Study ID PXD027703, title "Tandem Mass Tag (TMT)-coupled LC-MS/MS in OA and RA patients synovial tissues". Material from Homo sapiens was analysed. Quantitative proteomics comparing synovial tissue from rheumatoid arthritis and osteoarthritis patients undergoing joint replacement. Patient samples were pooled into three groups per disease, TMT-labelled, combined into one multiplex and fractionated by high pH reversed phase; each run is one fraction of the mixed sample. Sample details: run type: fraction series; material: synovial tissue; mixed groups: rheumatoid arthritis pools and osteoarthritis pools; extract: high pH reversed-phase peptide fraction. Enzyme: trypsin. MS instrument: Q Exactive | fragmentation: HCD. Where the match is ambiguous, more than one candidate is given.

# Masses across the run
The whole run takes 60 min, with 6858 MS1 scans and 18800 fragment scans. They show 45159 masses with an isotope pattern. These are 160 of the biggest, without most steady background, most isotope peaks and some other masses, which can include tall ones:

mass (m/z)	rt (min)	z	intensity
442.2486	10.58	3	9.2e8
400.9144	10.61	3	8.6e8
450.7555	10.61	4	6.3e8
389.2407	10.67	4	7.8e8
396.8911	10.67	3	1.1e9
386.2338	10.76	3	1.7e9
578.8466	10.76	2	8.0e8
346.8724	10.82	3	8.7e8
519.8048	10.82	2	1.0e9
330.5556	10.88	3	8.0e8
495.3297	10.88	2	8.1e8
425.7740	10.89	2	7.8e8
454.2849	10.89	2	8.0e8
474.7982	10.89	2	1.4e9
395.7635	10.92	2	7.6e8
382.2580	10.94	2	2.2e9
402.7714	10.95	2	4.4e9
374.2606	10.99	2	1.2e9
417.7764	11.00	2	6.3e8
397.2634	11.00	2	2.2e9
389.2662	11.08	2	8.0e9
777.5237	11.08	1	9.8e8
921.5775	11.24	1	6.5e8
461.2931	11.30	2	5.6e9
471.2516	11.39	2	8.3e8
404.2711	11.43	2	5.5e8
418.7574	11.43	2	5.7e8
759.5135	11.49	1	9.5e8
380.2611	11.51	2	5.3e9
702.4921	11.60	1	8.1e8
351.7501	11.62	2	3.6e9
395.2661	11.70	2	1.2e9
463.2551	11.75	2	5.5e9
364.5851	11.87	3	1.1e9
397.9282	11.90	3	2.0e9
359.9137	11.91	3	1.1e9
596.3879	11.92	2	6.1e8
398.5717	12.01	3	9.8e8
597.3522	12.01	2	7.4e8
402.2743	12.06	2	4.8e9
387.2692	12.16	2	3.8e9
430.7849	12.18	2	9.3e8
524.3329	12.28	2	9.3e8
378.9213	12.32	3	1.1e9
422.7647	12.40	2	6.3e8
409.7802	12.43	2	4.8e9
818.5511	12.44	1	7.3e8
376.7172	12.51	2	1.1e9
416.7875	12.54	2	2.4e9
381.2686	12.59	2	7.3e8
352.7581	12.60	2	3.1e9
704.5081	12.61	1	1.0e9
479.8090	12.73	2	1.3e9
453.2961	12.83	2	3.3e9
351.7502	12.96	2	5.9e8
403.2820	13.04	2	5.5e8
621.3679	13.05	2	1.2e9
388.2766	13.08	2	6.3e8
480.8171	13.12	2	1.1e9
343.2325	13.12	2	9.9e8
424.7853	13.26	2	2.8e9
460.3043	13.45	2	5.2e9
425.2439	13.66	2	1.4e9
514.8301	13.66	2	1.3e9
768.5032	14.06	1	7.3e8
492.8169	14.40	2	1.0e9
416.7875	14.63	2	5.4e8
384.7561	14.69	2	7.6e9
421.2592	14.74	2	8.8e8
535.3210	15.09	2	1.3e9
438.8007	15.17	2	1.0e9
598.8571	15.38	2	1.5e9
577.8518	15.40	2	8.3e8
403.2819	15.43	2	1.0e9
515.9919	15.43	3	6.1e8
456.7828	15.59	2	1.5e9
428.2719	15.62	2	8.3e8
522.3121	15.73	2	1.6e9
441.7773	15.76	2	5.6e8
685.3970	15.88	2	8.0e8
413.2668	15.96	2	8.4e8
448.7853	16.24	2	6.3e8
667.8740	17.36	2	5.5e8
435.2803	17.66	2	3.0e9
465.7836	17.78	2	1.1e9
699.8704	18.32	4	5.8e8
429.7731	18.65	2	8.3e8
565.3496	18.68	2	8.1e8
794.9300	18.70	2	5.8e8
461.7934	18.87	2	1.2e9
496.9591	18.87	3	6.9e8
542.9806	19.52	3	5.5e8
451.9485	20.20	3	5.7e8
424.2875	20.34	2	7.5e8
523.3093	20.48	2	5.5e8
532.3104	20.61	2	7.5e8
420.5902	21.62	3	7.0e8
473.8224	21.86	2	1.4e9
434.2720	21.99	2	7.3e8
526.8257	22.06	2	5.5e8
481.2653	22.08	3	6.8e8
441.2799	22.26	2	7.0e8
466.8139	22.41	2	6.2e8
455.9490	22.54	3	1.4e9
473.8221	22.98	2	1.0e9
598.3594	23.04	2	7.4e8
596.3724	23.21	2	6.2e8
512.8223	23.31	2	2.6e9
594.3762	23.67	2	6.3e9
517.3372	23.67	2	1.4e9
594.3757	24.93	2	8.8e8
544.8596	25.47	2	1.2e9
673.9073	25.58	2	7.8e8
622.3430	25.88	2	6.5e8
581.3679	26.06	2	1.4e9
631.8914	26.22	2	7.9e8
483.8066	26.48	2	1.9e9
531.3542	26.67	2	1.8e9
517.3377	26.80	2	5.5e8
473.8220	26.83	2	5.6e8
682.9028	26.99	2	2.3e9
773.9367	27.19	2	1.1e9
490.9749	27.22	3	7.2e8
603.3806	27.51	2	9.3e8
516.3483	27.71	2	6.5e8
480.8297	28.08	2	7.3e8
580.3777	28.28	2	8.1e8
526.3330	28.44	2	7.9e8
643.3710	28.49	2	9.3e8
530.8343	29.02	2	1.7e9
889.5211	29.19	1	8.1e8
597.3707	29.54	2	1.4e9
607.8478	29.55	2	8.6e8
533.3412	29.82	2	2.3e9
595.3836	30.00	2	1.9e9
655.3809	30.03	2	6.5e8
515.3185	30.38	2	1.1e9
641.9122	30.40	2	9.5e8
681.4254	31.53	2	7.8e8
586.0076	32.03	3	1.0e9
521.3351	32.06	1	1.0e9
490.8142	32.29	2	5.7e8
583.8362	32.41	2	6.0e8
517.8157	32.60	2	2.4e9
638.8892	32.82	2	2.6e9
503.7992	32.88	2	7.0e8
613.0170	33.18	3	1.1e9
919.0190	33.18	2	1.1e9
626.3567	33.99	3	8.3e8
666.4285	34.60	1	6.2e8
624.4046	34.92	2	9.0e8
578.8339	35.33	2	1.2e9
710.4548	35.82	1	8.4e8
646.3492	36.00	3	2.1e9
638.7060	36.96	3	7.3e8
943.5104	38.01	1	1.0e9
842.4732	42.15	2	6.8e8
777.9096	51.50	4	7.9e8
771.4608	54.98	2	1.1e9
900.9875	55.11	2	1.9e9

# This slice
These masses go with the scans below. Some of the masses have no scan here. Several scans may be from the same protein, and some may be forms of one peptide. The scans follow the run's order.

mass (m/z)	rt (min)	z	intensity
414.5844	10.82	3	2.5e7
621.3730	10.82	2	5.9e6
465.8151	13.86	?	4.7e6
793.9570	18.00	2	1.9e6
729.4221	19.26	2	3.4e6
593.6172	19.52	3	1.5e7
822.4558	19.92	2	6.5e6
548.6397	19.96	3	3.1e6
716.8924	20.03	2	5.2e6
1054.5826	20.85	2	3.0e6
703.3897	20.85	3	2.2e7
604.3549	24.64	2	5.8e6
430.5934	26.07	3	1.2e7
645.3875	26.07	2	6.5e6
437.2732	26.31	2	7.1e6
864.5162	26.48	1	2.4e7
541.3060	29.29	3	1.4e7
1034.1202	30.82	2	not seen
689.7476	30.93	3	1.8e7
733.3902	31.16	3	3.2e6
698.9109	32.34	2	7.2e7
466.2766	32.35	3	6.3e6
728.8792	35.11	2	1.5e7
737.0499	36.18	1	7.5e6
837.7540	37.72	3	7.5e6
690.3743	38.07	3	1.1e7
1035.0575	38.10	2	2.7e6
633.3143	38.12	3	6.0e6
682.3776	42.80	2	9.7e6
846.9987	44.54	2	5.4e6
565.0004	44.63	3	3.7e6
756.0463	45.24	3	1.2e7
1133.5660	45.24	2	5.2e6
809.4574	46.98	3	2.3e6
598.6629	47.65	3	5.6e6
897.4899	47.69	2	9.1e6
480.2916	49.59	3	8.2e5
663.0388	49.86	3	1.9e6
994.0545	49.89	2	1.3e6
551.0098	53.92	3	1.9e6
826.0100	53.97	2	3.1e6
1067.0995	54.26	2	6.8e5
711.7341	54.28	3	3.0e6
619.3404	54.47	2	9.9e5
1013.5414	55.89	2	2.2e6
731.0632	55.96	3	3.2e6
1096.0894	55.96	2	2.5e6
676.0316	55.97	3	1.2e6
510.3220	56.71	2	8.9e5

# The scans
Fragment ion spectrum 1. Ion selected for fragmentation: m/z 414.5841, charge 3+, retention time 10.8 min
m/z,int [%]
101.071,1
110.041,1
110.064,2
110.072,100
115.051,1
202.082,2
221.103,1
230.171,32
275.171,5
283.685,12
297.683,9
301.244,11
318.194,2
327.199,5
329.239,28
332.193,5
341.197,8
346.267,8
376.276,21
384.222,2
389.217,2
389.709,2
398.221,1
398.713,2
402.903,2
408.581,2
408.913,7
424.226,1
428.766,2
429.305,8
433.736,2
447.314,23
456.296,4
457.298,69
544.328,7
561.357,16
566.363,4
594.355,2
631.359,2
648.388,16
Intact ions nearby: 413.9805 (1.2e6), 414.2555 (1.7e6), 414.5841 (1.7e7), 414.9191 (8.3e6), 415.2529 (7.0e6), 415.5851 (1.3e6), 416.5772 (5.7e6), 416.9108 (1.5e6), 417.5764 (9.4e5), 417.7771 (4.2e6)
Fragment annotation:
y1 376.276
y2 447.314
y3 561.357
y4 648.388
b1 329.239
b2 457.298
b3 594.355
b3 2+ 297.683
b4 2+ 341.197
b5 2+ 398.221
b6 2+ 433.736
y3-NH3 544.328
y4-NH3 631.359
y5-H2O 2+ 384.222
b4-H2O 2+ 332.193
b5-H2O 2+ 389.217
b5-NH3 2+ 389.709
a1 301.244
a2 429.305
a3 566.363
precursor-H2O 3+ 408.581
precursor-NH3 3+ 408.913
SN internal 202.082
immonium Q 101.071
immonium H 110.072
cleaved tag 230.171
Putative peptide: [+229.1629]-VQHSNAK[+229.1629], confident
Protein: AP-2 complex subunit alpha-1 (AP2A1, O95782) (or a close relative)

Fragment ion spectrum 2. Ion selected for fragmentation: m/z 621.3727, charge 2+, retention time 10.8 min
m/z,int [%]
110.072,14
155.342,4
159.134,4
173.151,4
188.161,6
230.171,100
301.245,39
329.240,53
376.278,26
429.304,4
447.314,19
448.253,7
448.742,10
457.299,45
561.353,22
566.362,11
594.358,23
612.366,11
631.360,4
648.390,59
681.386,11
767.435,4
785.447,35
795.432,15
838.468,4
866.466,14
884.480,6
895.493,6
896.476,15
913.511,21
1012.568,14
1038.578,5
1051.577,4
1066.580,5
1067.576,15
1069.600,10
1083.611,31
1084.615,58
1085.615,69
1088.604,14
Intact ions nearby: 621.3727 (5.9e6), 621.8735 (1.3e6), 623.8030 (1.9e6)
The same neutral mass as scan 1, in a different charge state and at about the same time. The peaks in common include that scan's b1, b2, b3, y1, y2, y3 and y4.
Fragment annotation:
y1 376.278
y2 447.314
y3 561.353
y4 648.390
y5 785.447
y6 913.511
b1 329.240
b2 457.299
b3 594.358
b4 681.386
b5 795.432
b6 866.466
y4-NH3 631.360
y5-H2O 767.435
y6-H2O 895.493
y6-NH3 896.476
y6-H2O 2+ 448.253
y6-NH3 2+ 448.742
a1 301.245
a2 429.304
a3 566.362
precursor-H2O 2+ 612.366
immonium H 110.072
cleaved tag 230.171
Putative peptide: [+229.1629]-VQHSNAK[+229.1629], confident
Protein: AP-2 complex subunit alpha-1 (AP2A1, O95782) (or a close relative)

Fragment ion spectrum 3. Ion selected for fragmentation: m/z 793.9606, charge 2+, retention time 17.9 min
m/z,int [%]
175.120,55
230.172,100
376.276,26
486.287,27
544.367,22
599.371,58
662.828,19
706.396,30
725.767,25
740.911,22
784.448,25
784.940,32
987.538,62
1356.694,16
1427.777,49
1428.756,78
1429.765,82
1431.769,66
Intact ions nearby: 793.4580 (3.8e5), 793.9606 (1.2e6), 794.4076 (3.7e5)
Fragment annotation: no ion series assigned
Putative peptide: none found

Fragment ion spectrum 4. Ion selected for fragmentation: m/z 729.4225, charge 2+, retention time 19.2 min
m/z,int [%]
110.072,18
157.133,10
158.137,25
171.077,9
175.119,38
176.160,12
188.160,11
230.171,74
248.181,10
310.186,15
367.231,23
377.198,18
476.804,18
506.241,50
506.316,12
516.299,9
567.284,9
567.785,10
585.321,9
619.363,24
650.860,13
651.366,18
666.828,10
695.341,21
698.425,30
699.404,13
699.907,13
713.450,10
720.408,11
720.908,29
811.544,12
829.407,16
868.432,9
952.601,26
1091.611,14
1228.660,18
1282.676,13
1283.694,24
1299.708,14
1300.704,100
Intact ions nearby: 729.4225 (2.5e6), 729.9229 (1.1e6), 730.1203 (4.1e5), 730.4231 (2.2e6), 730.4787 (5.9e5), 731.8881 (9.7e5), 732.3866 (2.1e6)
Fragment annotation:
y1 175.119
y3 377.198
y4 506.241
y7 1091.611
b1 367.231
b4 952.601
b4 2+ 476.804
precursor-H2O 2+ 720.408
precursor-NH3 2+ 720.908
immonium H 110.072
cleaved tag 230.171
Putative peptide: [+229.1629]-HLK[+229.1629]DEMAR, confident
Protein: Desmin (DES, P17661)

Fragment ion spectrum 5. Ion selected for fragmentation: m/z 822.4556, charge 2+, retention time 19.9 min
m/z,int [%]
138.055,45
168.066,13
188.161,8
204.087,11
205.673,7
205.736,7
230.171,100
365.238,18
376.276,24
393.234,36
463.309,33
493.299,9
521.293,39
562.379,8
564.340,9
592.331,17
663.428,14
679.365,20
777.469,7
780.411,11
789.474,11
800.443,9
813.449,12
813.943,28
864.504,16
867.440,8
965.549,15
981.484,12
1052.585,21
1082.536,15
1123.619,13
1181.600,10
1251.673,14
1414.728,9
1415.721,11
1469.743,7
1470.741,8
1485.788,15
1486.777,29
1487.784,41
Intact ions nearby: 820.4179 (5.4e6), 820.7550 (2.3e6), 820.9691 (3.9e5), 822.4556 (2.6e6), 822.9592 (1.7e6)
Fragment annotation:
y1 376.276
y2 463.309
y3 562.379
y4 663.428
y5 777.469
y6 864.504
y7 965.549
y8 1052.585
y9 1123.619
y10 1251.673
b1 393.234
b2 521.293
b3 592.331
b4 679.365
b5 780.411
b6 867.440
b7 981.484
b8 1082.536
b9 1181.600
a1 365.238
a2 493.299
a3 564.340
precursor-H2O 2+ 813.449
precursor-NH3 2+ 813.943
cleaved tag 230.171
Putative peptide: [+229.1629]-YQASTSNTVSK[+229.1629], confident
Protein: Caveolae-associated protein 2 (CAVIN2, O95810)

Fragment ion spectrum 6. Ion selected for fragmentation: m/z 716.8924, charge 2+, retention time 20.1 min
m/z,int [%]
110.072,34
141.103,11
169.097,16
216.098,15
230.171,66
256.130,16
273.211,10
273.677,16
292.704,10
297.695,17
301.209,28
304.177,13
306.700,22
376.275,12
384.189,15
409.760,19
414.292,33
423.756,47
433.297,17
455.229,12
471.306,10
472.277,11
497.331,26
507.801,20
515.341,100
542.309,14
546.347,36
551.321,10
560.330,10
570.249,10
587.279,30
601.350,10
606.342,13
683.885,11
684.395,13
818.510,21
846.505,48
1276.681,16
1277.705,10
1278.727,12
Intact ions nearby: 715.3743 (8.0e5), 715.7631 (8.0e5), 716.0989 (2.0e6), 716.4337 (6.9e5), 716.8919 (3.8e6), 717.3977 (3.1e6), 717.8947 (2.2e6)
Fragment annotation:
y6 587.279
b1 301.209
b2 414.292
b3 515.341
b6 846.505
b6 2+ 423.756
b8 2+ 507.801
b9 2+ 551.321
y6-NH3 570.249
b3-H2O 497.331
b9-H2O 2+ 542.309
b10-H2O 2+ 606.342
a1 273.211
a6 818.510
PA-CO internal 141.103
PA internal 169.097
SQ internal 216.098
PAS internal 256.130
PASQ internal 384.189
PASQA internal 455.229
immonium H 110.072
cleaved tag 230.171
Putative peptide: [+229.1629]-AITPPHPASQAN, confident
Protein: Fibulin-1 (FBLN1, P23142)

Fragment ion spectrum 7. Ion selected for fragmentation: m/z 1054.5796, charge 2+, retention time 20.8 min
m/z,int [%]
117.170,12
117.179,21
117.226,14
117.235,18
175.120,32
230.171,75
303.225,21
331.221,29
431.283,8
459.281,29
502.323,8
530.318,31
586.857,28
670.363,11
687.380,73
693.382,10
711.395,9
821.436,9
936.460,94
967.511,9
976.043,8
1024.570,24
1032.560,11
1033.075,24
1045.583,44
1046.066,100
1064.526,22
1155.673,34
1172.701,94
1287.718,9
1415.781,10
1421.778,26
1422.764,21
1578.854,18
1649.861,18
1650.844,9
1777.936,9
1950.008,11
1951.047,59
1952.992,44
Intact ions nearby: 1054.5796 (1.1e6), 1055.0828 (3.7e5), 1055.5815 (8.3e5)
Fragment annotation:
y1 175.120
y7 687.380
y9 1172.701
y9 2+ 586.857
y10 1287.718
y11 1415.781
y12 1578.854
y13 1649.861
y14 1777.936
b1 331.221
b2 459.281
b3 530.318
b4 693.382
b5 821.436
b6 936.460
b7 1064.526
b8 1421.778
b8 2+ 711.395
b14 2+ 967.511
y7-NH3 670.363
y9-NH3 1155.673
a1 303.225
a2 431.283
a3 502.323
precursor-H2O 2+ 1045.583
precursor-NH3 2+ 1046.066
cleaved tag 230.171
Putative peptide: [+229.1629]-TQAYQDQK[+229.1629]PGTSGLR, confident
Protein: Phosphoglucomutase-1 (PGM1, P36871)

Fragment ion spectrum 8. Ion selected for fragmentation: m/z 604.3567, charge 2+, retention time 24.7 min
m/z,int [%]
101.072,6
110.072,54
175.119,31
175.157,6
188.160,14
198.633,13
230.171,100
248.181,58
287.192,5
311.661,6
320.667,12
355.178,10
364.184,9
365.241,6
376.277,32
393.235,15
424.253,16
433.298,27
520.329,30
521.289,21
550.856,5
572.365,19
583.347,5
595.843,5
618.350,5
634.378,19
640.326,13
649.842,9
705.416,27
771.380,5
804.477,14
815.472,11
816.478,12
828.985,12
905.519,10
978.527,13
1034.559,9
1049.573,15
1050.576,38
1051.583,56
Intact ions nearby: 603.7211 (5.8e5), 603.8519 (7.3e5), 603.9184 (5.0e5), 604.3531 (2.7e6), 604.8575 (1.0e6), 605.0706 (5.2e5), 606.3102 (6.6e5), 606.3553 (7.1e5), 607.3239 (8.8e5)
Fragment annotation:
y1 175.119
y7 815.472
b1 393.235
b2 521.289
b3 634.378
b4 705.416
b5 804.477
b6 905.519
a1 365.241
precursor-NH3 2+ 595.843
immonium Q 101.072
cleaved tag 230.171
y7 isotope 816.478
Putative peptide: [+229.1629]-YQLAVTQR, confident
Protein: Amine oxidase [copper-containing] 3 (AOC3, Q16853)

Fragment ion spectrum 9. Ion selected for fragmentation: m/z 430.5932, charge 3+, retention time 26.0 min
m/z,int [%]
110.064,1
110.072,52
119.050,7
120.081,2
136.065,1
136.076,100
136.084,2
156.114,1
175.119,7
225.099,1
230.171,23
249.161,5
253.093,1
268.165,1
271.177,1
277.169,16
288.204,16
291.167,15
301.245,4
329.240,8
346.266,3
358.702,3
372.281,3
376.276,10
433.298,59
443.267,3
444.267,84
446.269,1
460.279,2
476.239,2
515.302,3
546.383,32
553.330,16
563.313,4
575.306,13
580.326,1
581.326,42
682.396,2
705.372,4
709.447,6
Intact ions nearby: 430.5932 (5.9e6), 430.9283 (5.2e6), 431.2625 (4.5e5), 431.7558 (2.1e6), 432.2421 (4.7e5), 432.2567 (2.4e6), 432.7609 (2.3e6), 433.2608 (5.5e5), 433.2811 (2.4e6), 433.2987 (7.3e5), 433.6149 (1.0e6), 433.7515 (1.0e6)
Fragment annotation:
y1 376.276
y2 433.298
y3 546.383
y4 709.447
b1 329.240
b2 444.267
b3 581.326
b3 2+ 291.167
b3-H2O 563.313
a1 301.245
a3 553.330
DH-CO internal 225.099
DH internal 253.093
immonium H 110.072
immonium Y 136.076
cleaved tag 230.171
Putative peptide: [+229.1629]-VDHYLGK[+229.1629], confident
Protein: GDH/6PGL endoplasmic bifunctional protein (H6PD, O95479)

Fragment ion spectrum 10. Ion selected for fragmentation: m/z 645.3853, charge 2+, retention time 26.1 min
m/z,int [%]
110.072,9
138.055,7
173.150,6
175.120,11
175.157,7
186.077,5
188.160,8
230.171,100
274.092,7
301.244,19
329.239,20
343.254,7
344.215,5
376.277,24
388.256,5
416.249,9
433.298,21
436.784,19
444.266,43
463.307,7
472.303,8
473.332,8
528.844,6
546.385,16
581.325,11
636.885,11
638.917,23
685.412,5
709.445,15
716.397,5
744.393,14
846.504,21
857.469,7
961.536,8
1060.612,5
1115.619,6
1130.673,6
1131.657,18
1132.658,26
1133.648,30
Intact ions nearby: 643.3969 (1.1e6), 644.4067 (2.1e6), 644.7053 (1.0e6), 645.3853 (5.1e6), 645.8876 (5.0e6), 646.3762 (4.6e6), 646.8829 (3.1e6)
Same neutral mass as scan 9, at another charge and at about the same time. Recurring here: scan 9's b1, b2, b3, y1, y2, y3 and y4.
Fragment annotation:
y1 376.277
y2 433.298
y3 546.385
y4 709.445
y5 846.504
y6 961.536
b1 329.239
b2 444.266
b3 581.325
b4 744.393
b5 857.469
a1 301.244
a4 716.397
immonium H 110.072
cleaved tag 230.171
Putative peptide: [+229.1629]-VDHYLGK[+229.1629], confident
Protein: GDH/6PGL endoplasmic bifunctional protein (H6PD, O95479)

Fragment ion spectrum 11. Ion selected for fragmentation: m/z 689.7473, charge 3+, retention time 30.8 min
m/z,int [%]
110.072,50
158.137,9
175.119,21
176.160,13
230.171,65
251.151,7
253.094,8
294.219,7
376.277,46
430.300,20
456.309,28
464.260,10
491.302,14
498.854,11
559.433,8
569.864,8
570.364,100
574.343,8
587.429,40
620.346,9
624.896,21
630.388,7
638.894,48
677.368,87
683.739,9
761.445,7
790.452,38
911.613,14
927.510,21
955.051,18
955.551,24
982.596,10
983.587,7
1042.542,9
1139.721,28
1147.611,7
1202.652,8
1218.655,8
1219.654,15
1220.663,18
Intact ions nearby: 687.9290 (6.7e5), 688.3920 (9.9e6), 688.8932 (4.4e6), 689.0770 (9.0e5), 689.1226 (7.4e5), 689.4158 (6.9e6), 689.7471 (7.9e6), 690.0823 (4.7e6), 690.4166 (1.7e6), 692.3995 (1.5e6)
Fragment annotation:
y1 376.277
y2 491.302
y3 620.346
y4 677.368
y5 790.452
y6 927.510
y6 2+ 464.260
y7 1042.542
b1 587.429
b1 2+ 294.219
b4 911.613
b4 2+ 456.309
b6 1139.721
b6 2+ 570.364
b7 2+ 638.894
a1 559.433
precursor-NH3 3+ 683.739
HL internal 251.151
DH internal 253.094
immonium H 110.072
cleaved tag 230.171
Putative peptide: [+229.1629]-K[+229.1629]PLNIDHLGEDK[+229.1629] with an M+1 precursor, confident
Protein: Troponin T, fast skeletal muscle (TNNT3, P45378)

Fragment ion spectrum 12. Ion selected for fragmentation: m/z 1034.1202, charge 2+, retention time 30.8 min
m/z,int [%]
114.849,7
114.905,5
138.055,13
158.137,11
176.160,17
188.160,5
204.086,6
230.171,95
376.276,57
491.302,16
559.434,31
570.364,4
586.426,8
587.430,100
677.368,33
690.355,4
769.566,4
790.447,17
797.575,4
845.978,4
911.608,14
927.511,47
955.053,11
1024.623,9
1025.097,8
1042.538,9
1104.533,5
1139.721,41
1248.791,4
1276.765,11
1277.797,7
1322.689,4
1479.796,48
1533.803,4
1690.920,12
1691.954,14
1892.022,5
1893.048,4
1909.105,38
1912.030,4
Fragment annotation:
y1 376.276
y2 491.302
y4 677.368
y5 790.447
y6 927.511
y7 1042.538
y11 1479.796
b1 587.430
b3 797.575
b4 911.608
b6 1139.721
b6 2+ 570.364
b7 1276.765
b11 2+ 845.978
a1 559.434
a3 769.566
a7 1248.791
precursor-H2O 2+ 1024.623
precursor-NH3 2+ 1025.097
PLNIDH internal 690.355
cleaved tag 230.171
Putative peptide: [+229.1629]-K[+229.1629]PLNIDHLGEDK[+229.1629] with an M+1 precursor, confident
Protein: Troponin T, fast skeletal muscle (TNNT3, P45378)

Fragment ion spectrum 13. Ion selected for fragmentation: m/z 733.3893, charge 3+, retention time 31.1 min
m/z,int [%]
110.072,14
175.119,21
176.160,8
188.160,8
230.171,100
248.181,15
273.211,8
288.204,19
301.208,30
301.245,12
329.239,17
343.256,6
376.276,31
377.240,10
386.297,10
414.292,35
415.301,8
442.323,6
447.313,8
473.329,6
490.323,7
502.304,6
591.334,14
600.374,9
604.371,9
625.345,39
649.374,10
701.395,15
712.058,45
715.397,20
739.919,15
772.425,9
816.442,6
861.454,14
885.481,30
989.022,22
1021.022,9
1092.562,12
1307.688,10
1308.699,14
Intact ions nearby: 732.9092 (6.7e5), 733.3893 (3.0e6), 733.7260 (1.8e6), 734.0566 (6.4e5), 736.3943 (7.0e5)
Fragment annotation: no ion series assigned
Putative peptide: unidentified

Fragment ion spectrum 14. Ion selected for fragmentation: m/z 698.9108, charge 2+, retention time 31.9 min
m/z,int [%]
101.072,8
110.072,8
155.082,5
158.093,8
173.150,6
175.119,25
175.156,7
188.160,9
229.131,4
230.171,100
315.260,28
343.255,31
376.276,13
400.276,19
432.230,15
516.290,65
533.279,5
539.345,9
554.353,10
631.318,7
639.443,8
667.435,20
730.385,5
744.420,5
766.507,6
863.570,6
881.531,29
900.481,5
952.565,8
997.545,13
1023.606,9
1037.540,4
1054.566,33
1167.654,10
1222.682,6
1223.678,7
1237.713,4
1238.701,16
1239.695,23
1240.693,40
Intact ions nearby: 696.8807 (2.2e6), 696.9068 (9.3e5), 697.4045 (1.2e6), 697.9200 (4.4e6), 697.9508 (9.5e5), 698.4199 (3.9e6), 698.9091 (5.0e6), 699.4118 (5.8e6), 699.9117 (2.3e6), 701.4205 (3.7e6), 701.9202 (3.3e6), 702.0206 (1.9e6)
Fragment annotation:
y1 175.119
y5 516.290
y6 631.318
y7 730.385
y10 997.545
y11 1054.566
b1 343.255
b2 400.276
b4 554.353
b5 667.435
b6 766.507
b7 881.531
b8 952.565
b9 1023.606
y1-NH3 158.093
y2-NH3 229.131
y11-NH3 1037.540
a1 315.260
a5 639.443
GP internal 155.082
immonium Q 101.072
cleaved tag 230.171
Putative peptide: [+229.1629]-LGPGLVDAAQAR, confident
Protein: Amine oxidase [copper-containing] 3 (AOC3, Q16853)

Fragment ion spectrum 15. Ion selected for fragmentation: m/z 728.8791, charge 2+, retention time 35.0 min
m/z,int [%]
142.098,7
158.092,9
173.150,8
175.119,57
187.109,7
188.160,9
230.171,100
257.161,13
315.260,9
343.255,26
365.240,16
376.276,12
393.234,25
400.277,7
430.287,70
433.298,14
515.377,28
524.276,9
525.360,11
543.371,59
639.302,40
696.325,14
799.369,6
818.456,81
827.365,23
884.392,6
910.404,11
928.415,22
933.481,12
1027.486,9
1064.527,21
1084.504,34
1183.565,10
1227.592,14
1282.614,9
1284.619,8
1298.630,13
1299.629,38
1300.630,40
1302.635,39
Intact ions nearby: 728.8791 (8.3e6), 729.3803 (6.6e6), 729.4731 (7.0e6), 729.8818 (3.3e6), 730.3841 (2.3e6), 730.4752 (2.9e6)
Fragment annotation:
y1 175.119
y8 818.456
y9 933.481
y10 1064.527
b1 393.234
b2 524.276
b3 639.302
b4 696.325
b5 827.365
b6 928.415
b7 1027.486
b8 1084.504
b9 1183.565
y1-NH3 158.092
y2-NH3 257.161
b6-H2O 910.404
a1 365.240
a5 799.369
cleaved tag 230.171
Putative peptide: [+229.1629]-YMDGMTVGVVR, confident
Protein: Fibulin-1 (FBLN1, P23142)

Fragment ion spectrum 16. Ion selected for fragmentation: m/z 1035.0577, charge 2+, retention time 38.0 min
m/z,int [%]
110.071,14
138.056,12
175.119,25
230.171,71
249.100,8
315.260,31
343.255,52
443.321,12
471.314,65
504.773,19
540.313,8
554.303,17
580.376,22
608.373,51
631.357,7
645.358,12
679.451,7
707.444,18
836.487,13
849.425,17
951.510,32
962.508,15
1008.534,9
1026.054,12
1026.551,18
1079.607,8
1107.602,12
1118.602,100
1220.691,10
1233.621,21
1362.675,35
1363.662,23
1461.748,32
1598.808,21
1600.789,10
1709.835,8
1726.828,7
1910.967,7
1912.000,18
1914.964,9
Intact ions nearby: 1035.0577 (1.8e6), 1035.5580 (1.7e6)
Fragment annotation:
y1 175.119
y6 631.357
y8 849.425
y9 962.508
y11 1118.602
y12 1233.621
y13 1362.675
y14 1461.748
y15 1598.808
b1 343.255
b2 471.314
b3 608.373
b4 707.444
b5 836.487
b6 951.510
b7 1008.534
b8 1107.602
b8 2+ 554.303
b9 1220.691
y16-NH3 1709.835
b10-H2O 2+ 645.358
a1 315.260
a2 443.321
a3 580.376
a4 679.451
a8 1079.607
precursor-H2O 2+ 1026.054
precursor-NH3 2+ 1026.551
immonium H 110.071
cleaved tag 230.171
Putative peptide: [+229.1629]-LQHVEDGVLSMQVASAR, confident
Protein: Cytoskeleton-associated protein 4 (CKAP4, Q07065)

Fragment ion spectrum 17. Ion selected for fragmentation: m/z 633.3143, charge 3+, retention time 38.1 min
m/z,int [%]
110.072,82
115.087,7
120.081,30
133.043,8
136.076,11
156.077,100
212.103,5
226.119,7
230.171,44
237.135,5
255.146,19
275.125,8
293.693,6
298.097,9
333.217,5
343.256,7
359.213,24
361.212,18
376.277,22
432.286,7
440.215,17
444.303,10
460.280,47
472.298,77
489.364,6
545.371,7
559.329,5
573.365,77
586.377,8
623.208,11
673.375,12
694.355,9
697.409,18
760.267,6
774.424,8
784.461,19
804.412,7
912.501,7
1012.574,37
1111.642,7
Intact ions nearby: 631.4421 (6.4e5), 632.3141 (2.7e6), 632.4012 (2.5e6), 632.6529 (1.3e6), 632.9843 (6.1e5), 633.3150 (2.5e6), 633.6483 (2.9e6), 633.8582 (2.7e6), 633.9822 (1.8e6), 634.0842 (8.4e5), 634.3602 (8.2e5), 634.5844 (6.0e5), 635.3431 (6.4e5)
Fragment annotation:
y4 623.208
y5 760.267
b1 359.213
b2 472.298
b4 697.409
b7 912.501
a2 444.303
immonium H 110.072
immonium F 120.081
immonium C(cam) 133.043
cleaved tag 230.171
Putative peptide: [+229.1629]-ELPQASGLLHHC[+57.0215]C[+57.0215]F, probable
Protein: Amine oxidase [copper-containing] 3 (AOC3, Q16853)

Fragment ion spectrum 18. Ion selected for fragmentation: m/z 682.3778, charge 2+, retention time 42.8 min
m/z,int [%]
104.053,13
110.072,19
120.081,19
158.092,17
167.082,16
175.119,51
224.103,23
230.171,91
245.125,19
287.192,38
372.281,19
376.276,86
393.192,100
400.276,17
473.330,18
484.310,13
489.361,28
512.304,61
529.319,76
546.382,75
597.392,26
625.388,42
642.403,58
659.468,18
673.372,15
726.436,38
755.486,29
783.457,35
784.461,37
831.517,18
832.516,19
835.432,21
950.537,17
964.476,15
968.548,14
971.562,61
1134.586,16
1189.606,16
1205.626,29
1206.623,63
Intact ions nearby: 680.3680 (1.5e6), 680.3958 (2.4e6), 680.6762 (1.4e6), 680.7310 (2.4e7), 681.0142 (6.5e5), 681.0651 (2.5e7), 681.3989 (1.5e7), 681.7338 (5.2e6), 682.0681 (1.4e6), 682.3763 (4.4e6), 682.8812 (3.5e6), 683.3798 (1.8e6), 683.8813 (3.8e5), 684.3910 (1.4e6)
Fragment annotation:
y1 175.119
y3 393.192
y7 835.432
y8 964.476
b1 287.192
b2 400.276
b3 529.319
b4 642.403
b5 755.486
b7 971.562
y1-NH3 158.092
y2-NH3 245.125
a2 372.281
precursor-H2O 2+ 673.372
immonium M 104.053
cleaved tag 230.171
Putative peptide: [+229.1629]-GIEILTDMSR, confident
Protein: T-complex protein 1 subunit delta (CCT4, P50991)

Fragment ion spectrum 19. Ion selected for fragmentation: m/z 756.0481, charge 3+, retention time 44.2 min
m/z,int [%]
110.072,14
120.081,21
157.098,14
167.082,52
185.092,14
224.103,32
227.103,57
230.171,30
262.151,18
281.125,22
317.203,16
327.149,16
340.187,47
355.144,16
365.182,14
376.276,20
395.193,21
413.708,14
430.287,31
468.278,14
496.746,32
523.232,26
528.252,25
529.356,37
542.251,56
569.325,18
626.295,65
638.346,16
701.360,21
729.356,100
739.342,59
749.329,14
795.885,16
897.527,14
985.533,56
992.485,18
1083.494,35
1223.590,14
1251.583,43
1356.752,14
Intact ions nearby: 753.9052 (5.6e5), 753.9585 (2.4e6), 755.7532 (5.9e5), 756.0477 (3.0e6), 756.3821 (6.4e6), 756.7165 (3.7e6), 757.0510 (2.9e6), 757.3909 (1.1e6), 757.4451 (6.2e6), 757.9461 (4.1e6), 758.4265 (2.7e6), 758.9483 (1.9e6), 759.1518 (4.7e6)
Fragment annotation:
b2 468.278
b3 569.325
b4 729.356
b4 2+ 365.182
b5 2+ 413.708
b7 1083.494
b7 2+ 542.251
b9 1251.583
b9 2+ 626.295
b11 2+ 739.342
b12 2+ 795.885
b17-H2O 2+ 992.485
a4 701.360
a9 1223.590
PS-CO internal 157.098
PS-H2O internal 167.082
PS internal 185.092
PE internal 227.103
PEL internal 340.187
C[+57.0215]PP internal 355.144
PAPE internal 395.193
PPC[+57.0215]PA internal 523.232
immonium H 110.072
immonium F 120.081
cleaved tag 230.171
Putative peptide: [+229.1629]-THTC[+57.0215]PPC[+57.0215]PAPELLGGPSVF, probable
Protein: Immunoglobulin gamma-1 heavy chain (P0DOX5) (or a close relative)

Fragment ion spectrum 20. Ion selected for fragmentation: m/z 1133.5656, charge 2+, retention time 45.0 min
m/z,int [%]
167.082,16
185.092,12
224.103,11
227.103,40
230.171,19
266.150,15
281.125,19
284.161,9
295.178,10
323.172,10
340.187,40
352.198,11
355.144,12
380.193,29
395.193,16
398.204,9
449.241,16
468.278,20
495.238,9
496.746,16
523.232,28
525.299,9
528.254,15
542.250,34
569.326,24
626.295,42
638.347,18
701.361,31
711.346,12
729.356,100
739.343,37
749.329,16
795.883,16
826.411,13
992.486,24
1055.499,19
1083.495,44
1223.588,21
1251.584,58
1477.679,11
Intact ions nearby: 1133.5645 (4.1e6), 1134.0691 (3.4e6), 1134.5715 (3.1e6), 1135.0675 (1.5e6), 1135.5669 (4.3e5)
The same neutral mass as scan 19, at another charge. Recurring here: that scan's b2, b3, b4, b7, b9, b9 2+, b11 2+ and b12 2+.
Fragment annotation:
y4 449.241
b2 468.278
b3 569.326
b4 729.356
b5 826.411
b7 1083.495
b9 1251.584
b9 2+ 626.295
b11 1477.679
b11 2+ 739.343
b12 2+ 795.883
b4-H2O 711.346
b17-H2O 2+ 992.486
a4 701.361
a7 1055.499
a9 1223.588
PS-H2O internal 167.082
PS internal 185.092
PE internal 227.103
PAP internal 266.150
PSV internal 284.161
PEL internal 340.187
C[+57.0215]PP internal 355.144
PAPE internal 395.193
PPC[+57.0215]PA internal 523.232
cleaved tag 230.171
Putative peptide: [+229.1629]-THTC[+57.0215]PPC[+57.0215]PAPELLGGPSVF, confident
Protein: Immunoglobulin gamma-1 heavy chain (P0DOX5) (or a close relative)

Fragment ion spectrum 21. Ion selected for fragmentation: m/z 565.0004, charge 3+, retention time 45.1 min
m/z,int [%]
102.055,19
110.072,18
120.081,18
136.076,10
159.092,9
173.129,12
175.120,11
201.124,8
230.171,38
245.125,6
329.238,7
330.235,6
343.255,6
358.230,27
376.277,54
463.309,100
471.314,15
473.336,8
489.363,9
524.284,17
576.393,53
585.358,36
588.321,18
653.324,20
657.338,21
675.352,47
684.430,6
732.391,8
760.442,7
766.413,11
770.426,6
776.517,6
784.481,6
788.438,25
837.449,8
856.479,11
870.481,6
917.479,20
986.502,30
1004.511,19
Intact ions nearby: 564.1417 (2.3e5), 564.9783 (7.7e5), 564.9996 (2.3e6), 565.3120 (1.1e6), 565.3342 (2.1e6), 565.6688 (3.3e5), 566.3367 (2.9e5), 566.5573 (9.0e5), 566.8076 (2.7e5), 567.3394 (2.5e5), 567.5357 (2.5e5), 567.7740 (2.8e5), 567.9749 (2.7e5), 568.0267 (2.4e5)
Fragment annotation:
y1 376.277
y2 463.309
y3 576.393
y5 776.517
b1 358.230
b3 588.321
b4 675.352
b5 788.438
b6 917.479
b7 1004.511
b4-H2O 657.338
b5-H2O 770.426
b7-H2O 986.502
a1 330.235
a5 760.442
SL-CO internal 173.129
SL internal 201.124
immonium E 102.055
cleaved tag 230.171
Putative peptide: [+229.1629]-QTESLESLLSK[+229.1629], confident
Protein: Cytoskeleton-associated protein 4 (CKAP4, Q07065)

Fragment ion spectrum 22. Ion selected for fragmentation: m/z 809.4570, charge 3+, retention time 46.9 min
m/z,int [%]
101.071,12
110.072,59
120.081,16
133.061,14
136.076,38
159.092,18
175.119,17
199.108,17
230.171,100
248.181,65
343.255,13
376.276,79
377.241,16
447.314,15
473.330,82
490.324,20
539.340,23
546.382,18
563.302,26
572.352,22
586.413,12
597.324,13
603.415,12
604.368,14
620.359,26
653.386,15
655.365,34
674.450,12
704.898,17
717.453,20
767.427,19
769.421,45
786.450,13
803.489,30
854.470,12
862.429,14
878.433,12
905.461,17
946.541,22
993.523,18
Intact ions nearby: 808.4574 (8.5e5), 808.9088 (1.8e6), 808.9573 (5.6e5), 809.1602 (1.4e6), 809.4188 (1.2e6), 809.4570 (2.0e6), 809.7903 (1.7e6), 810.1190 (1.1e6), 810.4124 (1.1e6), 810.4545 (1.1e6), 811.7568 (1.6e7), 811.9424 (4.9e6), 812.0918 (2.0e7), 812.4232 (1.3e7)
Fragment annotation:
y1 376.276
y2 447.314
y3 546.382
y7 946.541
b1 377.241
b2 490.324
b4 674.450
b5 803.489
b12 2+ 769.421
y9-H2O 2+ 597.324
immonium Q 101.071
immonium H 110.072
immonium F 120.081
cleaved tag 230.171
Putative peptide: [+229.1629]-FIIAEIGQNHQGDLDVAK[+229.1629], confident
Protein: N-acetylneuraminate-9-phosphate synthase (NANS, Q9NR45)

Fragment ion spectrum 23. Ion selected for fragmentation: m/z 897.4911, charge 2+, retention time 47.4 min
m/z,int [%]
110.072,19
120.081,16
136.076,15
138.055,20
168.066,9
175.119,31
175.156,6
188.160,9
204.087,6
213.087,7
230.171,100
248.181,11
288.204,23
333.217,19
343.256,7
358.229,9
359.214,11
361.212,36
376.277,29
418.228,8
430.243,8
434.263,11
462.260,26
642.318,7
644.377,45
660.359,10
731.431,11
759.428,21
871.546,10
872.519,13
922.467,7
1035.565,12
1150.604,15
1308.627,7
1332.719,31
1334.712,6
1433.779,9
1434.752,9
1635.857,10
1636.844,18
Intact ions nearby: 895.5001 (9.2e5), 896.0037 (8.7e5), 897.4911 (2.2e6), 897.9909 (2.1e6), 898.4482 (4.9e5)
Fragment annotation:
y1 175.119
y2 288.204
y5 644.377
y7 922.467
y11 1332.719
y12 1433.779
b1 361.212
b2 462.260
b4 660.359
b5 759.428
b6 872.519
b8 1150.604
a1 333.217
a2 434.263
a5 731.431
immonium Y 136.076
cleaved tag 230.171
Putative peptide: [+229.1629]-MTPTVLYDVQELR, confident
Protein: Annexin A4 (ANXA4, P09525)

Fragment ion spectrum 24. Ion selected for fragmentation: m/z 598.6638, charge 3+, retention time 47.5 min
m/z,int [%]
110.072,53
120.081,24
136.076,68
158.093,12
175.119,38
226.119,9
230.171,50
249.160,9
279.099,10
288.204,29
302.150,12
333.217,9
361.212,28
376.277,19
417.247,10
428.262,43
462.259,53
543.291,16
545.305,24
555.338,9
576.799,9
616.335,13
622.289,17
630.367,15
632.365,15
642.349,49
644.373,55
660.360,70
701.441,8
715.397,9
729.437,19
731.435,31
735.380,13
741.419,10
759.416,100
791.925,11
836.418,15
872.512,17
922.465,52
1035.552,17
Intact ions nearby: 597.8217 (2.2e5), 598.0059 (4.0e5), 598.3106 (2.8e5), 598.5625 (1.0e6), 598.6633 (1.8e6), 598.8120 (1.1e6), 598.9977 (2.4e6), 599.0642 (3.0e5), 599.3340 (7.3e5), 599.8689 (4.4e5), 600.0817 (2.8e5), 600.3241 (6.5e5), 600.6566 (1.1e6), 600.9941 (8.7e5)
The same neutral mass as scan 23, in a different charge state and at about the same time. Shared peaks include scan 23's b1, b2, b4, b6, y1, y2, y5 and y7.
Fragment annotation:
y1 175.119
y2 288.204
y3 417.247
y4 545.305
y5 644.373
y7 922.465
y8 1035.552
b1 361.212
b2 462.259
b4 660.360
b6 872.512
y1-NH3 158.093
b4-H2O 642.349
b5-H2O 741.419
a1 333.217
a4 632.365
YD internal 279.099
immonium Y 136.076
cleaved tag 230.171
Putative peptide: [+229.1629]-MTPTVLYDVQELR, confident
Protein: Annexin A4 (ANXA4, P09525)

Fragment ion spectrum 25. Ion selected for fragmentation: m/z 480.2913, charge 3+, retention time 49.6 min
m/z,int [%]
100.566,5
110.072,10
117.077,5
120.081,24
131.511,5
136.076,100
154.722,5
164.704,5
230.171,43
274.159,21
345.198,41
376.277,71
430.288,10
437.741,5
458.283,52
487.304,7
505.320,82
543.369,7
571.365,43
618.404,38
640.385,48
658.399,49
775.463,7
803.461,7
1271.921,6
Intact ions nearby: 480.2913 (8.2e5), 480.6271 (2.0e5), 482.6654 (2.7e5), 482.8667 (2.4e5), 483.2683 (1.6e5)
Fragment annotation:
y1 376.277
y2 505.320
y3 618.404
b1 345.198
b2 458.283
b3 571.365
b4 658.399
y2-H2O 487.304
b4-H2O 640.385
a2 430.288
a3 543.369
immonium Y 136.076
cleaved tag 230.171
Putative peptide: [+229.1629]-DLISYLEK[+229.1629], probable
Protein: Rho GTPase-activating protein 45 (ARHGAP45, Q92619) (or a close relative)

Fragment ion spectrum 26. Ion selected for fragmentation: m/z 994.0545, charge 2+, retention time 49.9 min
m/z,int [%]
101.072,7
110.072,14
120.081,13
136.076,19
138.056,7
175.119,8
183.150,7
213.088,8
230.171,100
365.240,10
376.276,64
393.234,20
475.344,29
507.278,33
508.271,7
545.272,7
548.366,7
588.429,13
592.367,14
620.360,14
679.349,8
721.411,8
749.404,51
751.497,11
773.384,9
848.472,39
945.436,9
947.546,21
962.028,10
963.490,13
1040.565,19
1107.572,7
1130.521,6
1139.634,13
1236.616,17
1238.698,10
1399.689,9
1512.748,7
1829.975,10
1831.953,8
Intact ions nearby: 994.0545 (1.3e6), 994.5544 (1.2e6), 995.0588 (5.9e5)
Fragment annotation:
y1 376.276
y2 475.344
y3 588.429
y4 751.497
y6 1040.565
y7 1139.634
y8 1238.698
b1 393.234
b2 507.278
b3 620.360
b4 749.404
b5 848.472
b6 947.546
b7 1107.572
b8 1236.616
b9 1399.689
a1 365.240
a3 592.367
a4 721.411
immonium Y 136.076
cleaved tag 230.171
Putative peptide: [+229.1629]-YNIEVVC[+57.0215]EYIVK[+229.1629], confident
Protein: Eukaryotic translation initiation factor 2 subunit 3 (EIF2S3, P41091) (or a close relative)

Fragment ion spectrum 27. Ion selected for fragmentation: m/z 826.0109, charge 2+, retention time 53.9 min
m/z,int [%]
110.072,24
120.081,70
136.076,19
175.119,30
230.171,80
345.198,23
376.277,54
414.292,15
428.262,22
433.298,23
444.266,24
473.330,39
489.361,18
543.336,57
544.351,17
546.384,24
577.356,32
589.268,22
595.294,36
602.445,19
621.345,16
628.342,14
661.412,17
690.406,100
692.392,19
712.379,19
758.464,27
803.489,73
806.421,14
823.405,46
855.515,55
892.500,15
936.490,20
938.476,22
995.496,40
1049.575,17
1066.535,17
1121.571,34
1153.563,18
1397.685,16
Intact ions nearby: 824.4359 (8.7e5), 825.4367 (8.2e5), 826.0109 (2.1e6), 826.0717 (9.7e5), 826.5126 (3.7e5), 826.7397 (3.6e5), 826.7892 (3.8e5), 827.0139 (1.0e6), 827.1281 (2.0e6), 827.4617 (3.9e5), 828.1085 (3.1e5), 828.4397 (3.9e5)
Fragment annotation:
y1 376.277
y2 489.361
y3 602.445
b3 595.294
b5 823.405
b6 936.490
b7 1049.575
immonium Y 136.076
cleaved tag 230.171
Putative peptide: [+229.1629]-YSDIDIILLK[+229.1629], confident
Protein: Transportin-1 (TNPO1, Q92973)

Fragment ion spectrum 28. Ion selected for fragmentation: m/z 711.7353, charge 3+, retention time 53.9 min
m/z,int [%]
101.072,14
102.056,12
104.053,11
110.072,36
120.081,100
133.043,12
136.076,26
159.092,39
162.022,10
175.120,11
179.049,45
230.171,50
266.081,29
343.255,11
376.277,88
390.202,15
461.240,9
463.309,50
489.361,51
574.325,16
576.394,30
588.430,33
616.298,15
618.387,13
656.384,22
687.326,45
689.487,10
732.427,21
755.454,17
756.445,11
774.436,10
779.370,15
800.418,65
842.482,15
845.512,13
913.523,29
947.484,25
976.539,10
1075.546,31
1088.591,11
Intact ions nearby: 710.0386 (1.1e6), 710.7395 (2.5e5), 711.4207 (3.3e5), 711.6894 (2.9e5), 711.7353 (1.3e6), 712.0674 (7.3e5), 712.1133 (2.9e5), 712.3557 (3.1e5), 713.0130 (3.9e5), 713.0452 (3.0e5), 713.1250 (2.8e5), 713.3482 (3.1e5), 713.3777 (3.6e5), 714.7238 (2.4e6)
Fragment annotation:
y1 376.277
y2 463.309
y3 576.394
b4 656.384
b5 755.454
b6 842.482
b7 913.523
immonium E 102.056
immonium W 159.092
cleaved tag 230.171
Putative peptide: [+229.1629]-ESPLVSAWSEELISK[+229.1629], confident
Protein: GDH/6PGL endoplasmic bifunctional protein (H6PD, O95479)
Further peaks fit a co-eluting peptide: [+229.1629]-IFQNLDGALDEVVLK[+229.1629] (3+, m/z 711.42): y2 489.361, y3 588.430, b3 618.387, b4 732.427, b5 845.512, b8 1088.591

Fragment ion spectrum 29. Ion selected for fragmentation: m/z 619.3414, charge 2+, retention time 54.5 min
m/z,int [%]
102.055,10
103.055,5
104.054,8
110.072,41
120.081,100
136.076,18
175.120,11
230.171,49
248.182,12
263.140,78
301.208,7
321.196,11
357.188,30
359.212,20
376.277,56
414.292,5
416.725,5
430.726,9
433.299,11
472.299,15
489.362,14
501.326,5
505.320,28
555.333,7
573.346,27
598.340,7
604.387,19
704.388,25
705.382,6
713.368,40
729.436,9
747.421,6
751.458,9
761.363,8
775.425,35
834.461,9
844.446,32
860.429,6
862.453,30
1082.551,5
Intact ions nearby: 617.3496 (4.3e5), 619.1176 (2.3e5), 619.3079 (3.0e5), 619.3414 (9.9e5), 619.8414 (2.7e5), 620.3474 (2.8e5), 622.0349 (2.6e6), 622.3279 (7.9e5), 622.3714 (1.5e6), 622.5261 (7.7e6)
Fragment annotation:
y2 263.140
b1 359.212
b2 472.299
b3 573.346
b4 704.388
b5 775.425
b6 862.453
b3-H2O 555.333
b6-H2O 844.446
a6 834.461
immonium E 102.055
immonium M 104.054
immonium F 120.081
cleaved tag 230.171
Putative peptide: [+229.1629]-ELTMASLPF, confident
Protein: 5'-3' exoribonuclease 2 (XRN2, Q9H0D6)

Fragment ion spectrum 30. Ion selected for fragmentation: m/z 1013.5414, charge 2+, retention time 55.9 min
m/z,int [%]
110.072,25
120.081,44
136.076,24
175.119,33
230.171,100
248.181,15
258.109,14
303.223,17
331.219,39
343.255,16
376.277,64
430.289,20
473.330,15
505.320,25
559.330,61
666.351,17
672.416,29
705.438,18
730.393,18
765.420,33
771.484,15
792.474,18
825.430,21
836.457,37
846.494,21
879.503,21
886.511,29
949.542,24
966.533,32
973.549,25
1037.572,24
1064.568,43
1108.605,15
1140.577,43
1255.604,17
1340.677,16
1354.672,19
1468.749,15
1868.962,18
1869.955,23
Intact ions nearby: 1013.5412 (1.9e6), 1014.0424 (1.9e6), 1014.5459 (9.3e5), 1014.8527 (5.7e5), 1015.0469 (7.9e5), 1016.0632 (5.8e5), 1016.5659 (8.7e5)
Fragment annotation:
y1 175.119
y7 825.430
y10 1140.577
y11 1255.604
y12 1354.672
b1 331.219
b2 430.289
b3 559.330
b4 672.416
b5 771.484
b6 886.511
b7 973.549
a1 303.223
immonium Y 136.076
cleaved tag 230.171
Putative peptide: [+229.1629]-TVEIVDSVEAYATMLR, confident
Protein: Phosphoglucomutase-1 (PGM1, P36871)

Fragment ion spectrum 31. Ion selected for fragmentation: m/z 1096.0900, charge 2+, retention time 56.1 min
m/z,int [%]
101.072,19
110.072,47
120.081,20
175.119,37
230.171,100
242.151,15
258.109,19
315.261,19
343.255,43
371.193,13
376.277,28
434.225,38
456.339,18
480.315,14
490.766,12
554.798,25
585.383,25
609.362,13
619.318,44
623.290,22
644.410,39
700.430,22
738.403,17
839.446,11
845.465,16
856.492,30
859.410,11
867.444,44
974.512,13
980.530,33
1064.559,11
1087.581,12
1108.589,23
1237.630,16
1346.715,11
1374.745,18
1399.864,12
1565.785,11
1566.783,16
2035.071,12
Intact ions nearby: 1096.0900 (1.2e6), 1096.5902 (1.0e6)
Fragment annotation:
y1 175.119
y13 1346.715
b1 343.255
b2 456.339
b3 585.383
b5 845.465
b6 974.512
y16-H2O 2+ 859.410
a1 315.261
precursor-NH3 2+ 1087.581
immonium Q 101.072
immonium F 120.081
cleaved tag 230.171
Putative peptide: [+229.1629]-LLEMEEQAAFLVGSATPR, probable
Protein: Amine oxidase [copper-containing] 3 (AOC3, Q16853)

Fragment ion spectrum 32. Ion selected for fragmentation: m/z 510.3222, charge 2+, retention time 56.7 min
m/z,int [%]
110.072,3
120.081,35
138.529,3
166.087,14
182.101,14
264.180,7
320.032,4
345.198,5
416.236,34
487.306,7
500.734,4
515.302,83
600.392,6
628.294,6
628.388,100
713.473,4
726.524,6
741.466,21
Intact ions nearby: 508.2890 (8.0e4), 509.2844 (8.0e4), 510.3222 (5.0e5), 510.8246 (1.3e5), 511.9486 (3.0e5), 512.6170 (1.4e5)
Fragment annotation:
y1 166.087
b1 345.198
b2 416.236
b3 515.302
b4 628.388
b5 741.466
a3 487.306
a4 600.392
a5 713.473
immonium F 120.081
Putative peptide: [+229.1629]-DAVLLLF, confident
Protein: ADP-ribosylation factor 4 (ARF4, P18085)

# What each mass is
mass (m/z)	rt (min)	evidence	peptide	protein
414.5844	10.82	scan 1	[+229.1629]-VQHSNAK[+229.1629]	AP2A1 (or a close relative)
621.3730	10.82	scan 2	[+229.1629]-VQHSNAK[+229.1629]	AP2A1 (or a close relative)
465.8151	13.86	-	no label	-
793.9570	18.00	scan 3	no label	-
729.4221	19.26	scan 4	[+229.1629]-HLK[+229.1629]DEMAR	DES
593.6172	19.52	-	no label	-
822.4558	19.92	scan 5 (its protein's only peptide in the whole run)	[+229.1629]-YQASTSNTVSK[+229.1629]	CAVIN2 (rests on one peptide)
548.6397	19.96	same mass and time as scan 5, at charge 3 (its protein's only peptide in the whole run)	[+229.1629]-YQASTSNTVSK[+229.1629]	CAVIN2 (rests on one peptide)
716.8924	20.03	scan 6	[+229.1629]-AITPPHPASQAN	FBLN1
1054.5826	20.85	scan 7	[+229.1629]-TQAYQDQK[+229.1629]PGTSGLR	PGM1
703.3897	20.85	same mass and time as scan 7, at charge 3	[+229.1629]-TQAYQDQK[+229.1629]PGTSGLR	PGM1
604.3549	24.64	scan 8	[+229.1629]-YQLAVTQR	AOC3
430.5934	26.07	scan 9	[+229.1629]-VDHYLGK[+229.1629]	H6PD
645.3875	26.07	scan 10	[+229.1629]-VDHYLGK[+229.1629]	H6PD
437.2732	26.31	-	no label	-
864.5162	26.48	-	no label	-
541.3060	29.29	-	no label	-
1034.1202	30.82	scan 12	[+229.1629]-K[+229.1629]PLNIDHLGEDK[+229.1629] with an M+1 precursor	TNNT3
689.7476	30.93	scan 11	[+229.1629]-K[+229.1629]PLNIDHLGEDK[+229.1629] with an M+1 precursor	TNNT3
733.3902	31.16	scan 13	no label	-
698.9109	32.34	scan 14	[+229.1629]-LGPGLVDAAQAR	AOC3
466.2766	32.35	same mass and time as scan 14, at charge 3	[+229.1629]-LGPGLVDAAQAR	AOC3
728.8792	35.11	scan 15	[+229.1629]-YMDGMTVGVVR	FBLN1
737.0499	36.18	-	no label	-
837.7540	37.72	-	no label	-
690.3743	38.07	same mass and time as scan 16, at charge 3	[+229.1629]-LQHVEDGVLSMQVASAR	CKAP4
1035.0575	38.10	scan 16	[+229.1629]-LQHVEDGVLSMQVASAR	CKAP4
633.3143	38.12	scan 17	[+229.1629]-ELPQASGLLHHC[+57.0215]C[+57.0215]F	AOC3
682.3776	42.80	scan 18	[+229.1629]-GIEILTDMSR	CCT4
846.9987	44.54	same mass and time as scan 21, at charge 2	[+229.1629]-QTESLESLLSK[+229.1629]	CKAP4
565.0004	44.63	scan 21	[+229.1629]-QTESLESLLSK[+229.1629]	CKAP4
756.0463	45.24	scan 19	[+229.1629]-THTC[+57.0215]PPC[+57.0215]PAPELLGGPSVF	Immunoglobulin gamma-1 heavy chain (P0DOX5) (or a close relative)
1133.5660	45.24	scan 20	[+229.1629]-THTC[+57.0215]PPC[+57.0215]PAPELLGGPSVF	Immunoglobulin gamma-1 heavy chain (P0DOX5) (or a close relative)
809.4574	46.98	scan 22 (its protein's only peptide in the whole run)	[+229.1629]-FIIAEIGQNHQGDLDVAK[+229.1629]	NANS (rests on one peptide)
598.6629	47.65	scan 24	[+229.1629]-MTPTVLYDVQELR	ANXA4
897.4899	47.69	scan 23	[+229.1629]-MTPTVLYDVQELR	ANXA4
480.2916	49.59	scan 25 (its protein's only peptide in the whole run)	[+229.1629]-DLISYLEK[+229.1629]	ARHGAP45 (or a close relative) (rests on one peptide)
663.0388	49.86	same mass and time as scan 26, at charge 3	[+229.1629]-YNIEVVC[+57.0215]EYIVK[+229.1629]	EIF2S3 (or a close relative)
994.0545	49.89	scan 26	[+229.1629]-YNIEVVC[+57.0215]EYIVK[+229.1629]	EIF2S3 (or a close relative)
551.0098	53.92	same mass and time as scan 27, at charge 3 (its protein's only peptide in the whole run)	[+229.1629]-YSDIDIILLK[+229.1629]	TNPO1 (rests on one peptide)
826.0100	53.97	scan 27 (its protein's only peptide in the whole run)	[+229.1629]-YSDIDIILLK[+229.1629]	TNPO1 (rests on one peptide)
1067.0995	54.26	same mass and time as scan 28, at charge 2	[+229.1629]-ESPLVSAWSEELISK[+229.1629]	H6PD
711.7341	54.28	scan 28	[+229.1629]-ESPLVSAWSEELISK[+229.1629]	H6PD
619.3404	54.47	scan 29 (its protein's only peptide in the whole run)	[+229.1629]-ELTMASLPF	XRN2 (rests on one peptide)
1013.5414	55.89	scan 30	[+229.1629]-TVEIVDSVEAYATMLR	PGM1
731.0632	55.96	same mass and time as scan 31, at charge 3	[+229.1629]-LLEMEEQAAFLVGSATPR	AOC3
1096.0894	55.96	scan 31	[+229.1629]-LLEMEEQAAFLVGSATPR	AOC3
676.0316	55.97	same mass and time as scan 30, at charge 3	[+229.1629]-TVEIVDSVEAYATMLR	PGM1
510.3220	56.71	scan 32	[+229.1629]-DAVLLLF	ARF4

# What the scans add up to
- Scans 6 and 15: 2 peptides of Fibulin-1 (FBLN1, P23142). These scans cover residues 620-631 and 651-661 of its 703 residues.
- Scans 7 and 30: 2 peptides of Phosphoglucomutase-1 (PGM1, P36871). These scans cover residues 9-23 and 185-200 of its 562 residues.
- Scans 8, 14, 17 and 31: 4 peptides of Amine oxidase [copper-containing] 3 (AOC3, Q16853). These scans cover residues 79-90, 187-200, 568-585 and 630-637 of its 763 residues.
- Scans 9, 10 and 28: 2 peptides of GDH/6PGL endoplasmic bifunctional protein (H6PD, O95479). These scans cover residues 202-208 and 552-566 of its 791 residues.
- Scans 16 and 21: 2 peptides of Cytoskeleton-associated protein 4 (CKAP4, Q07065). These scans cover residues 413-440 of its 602 residues.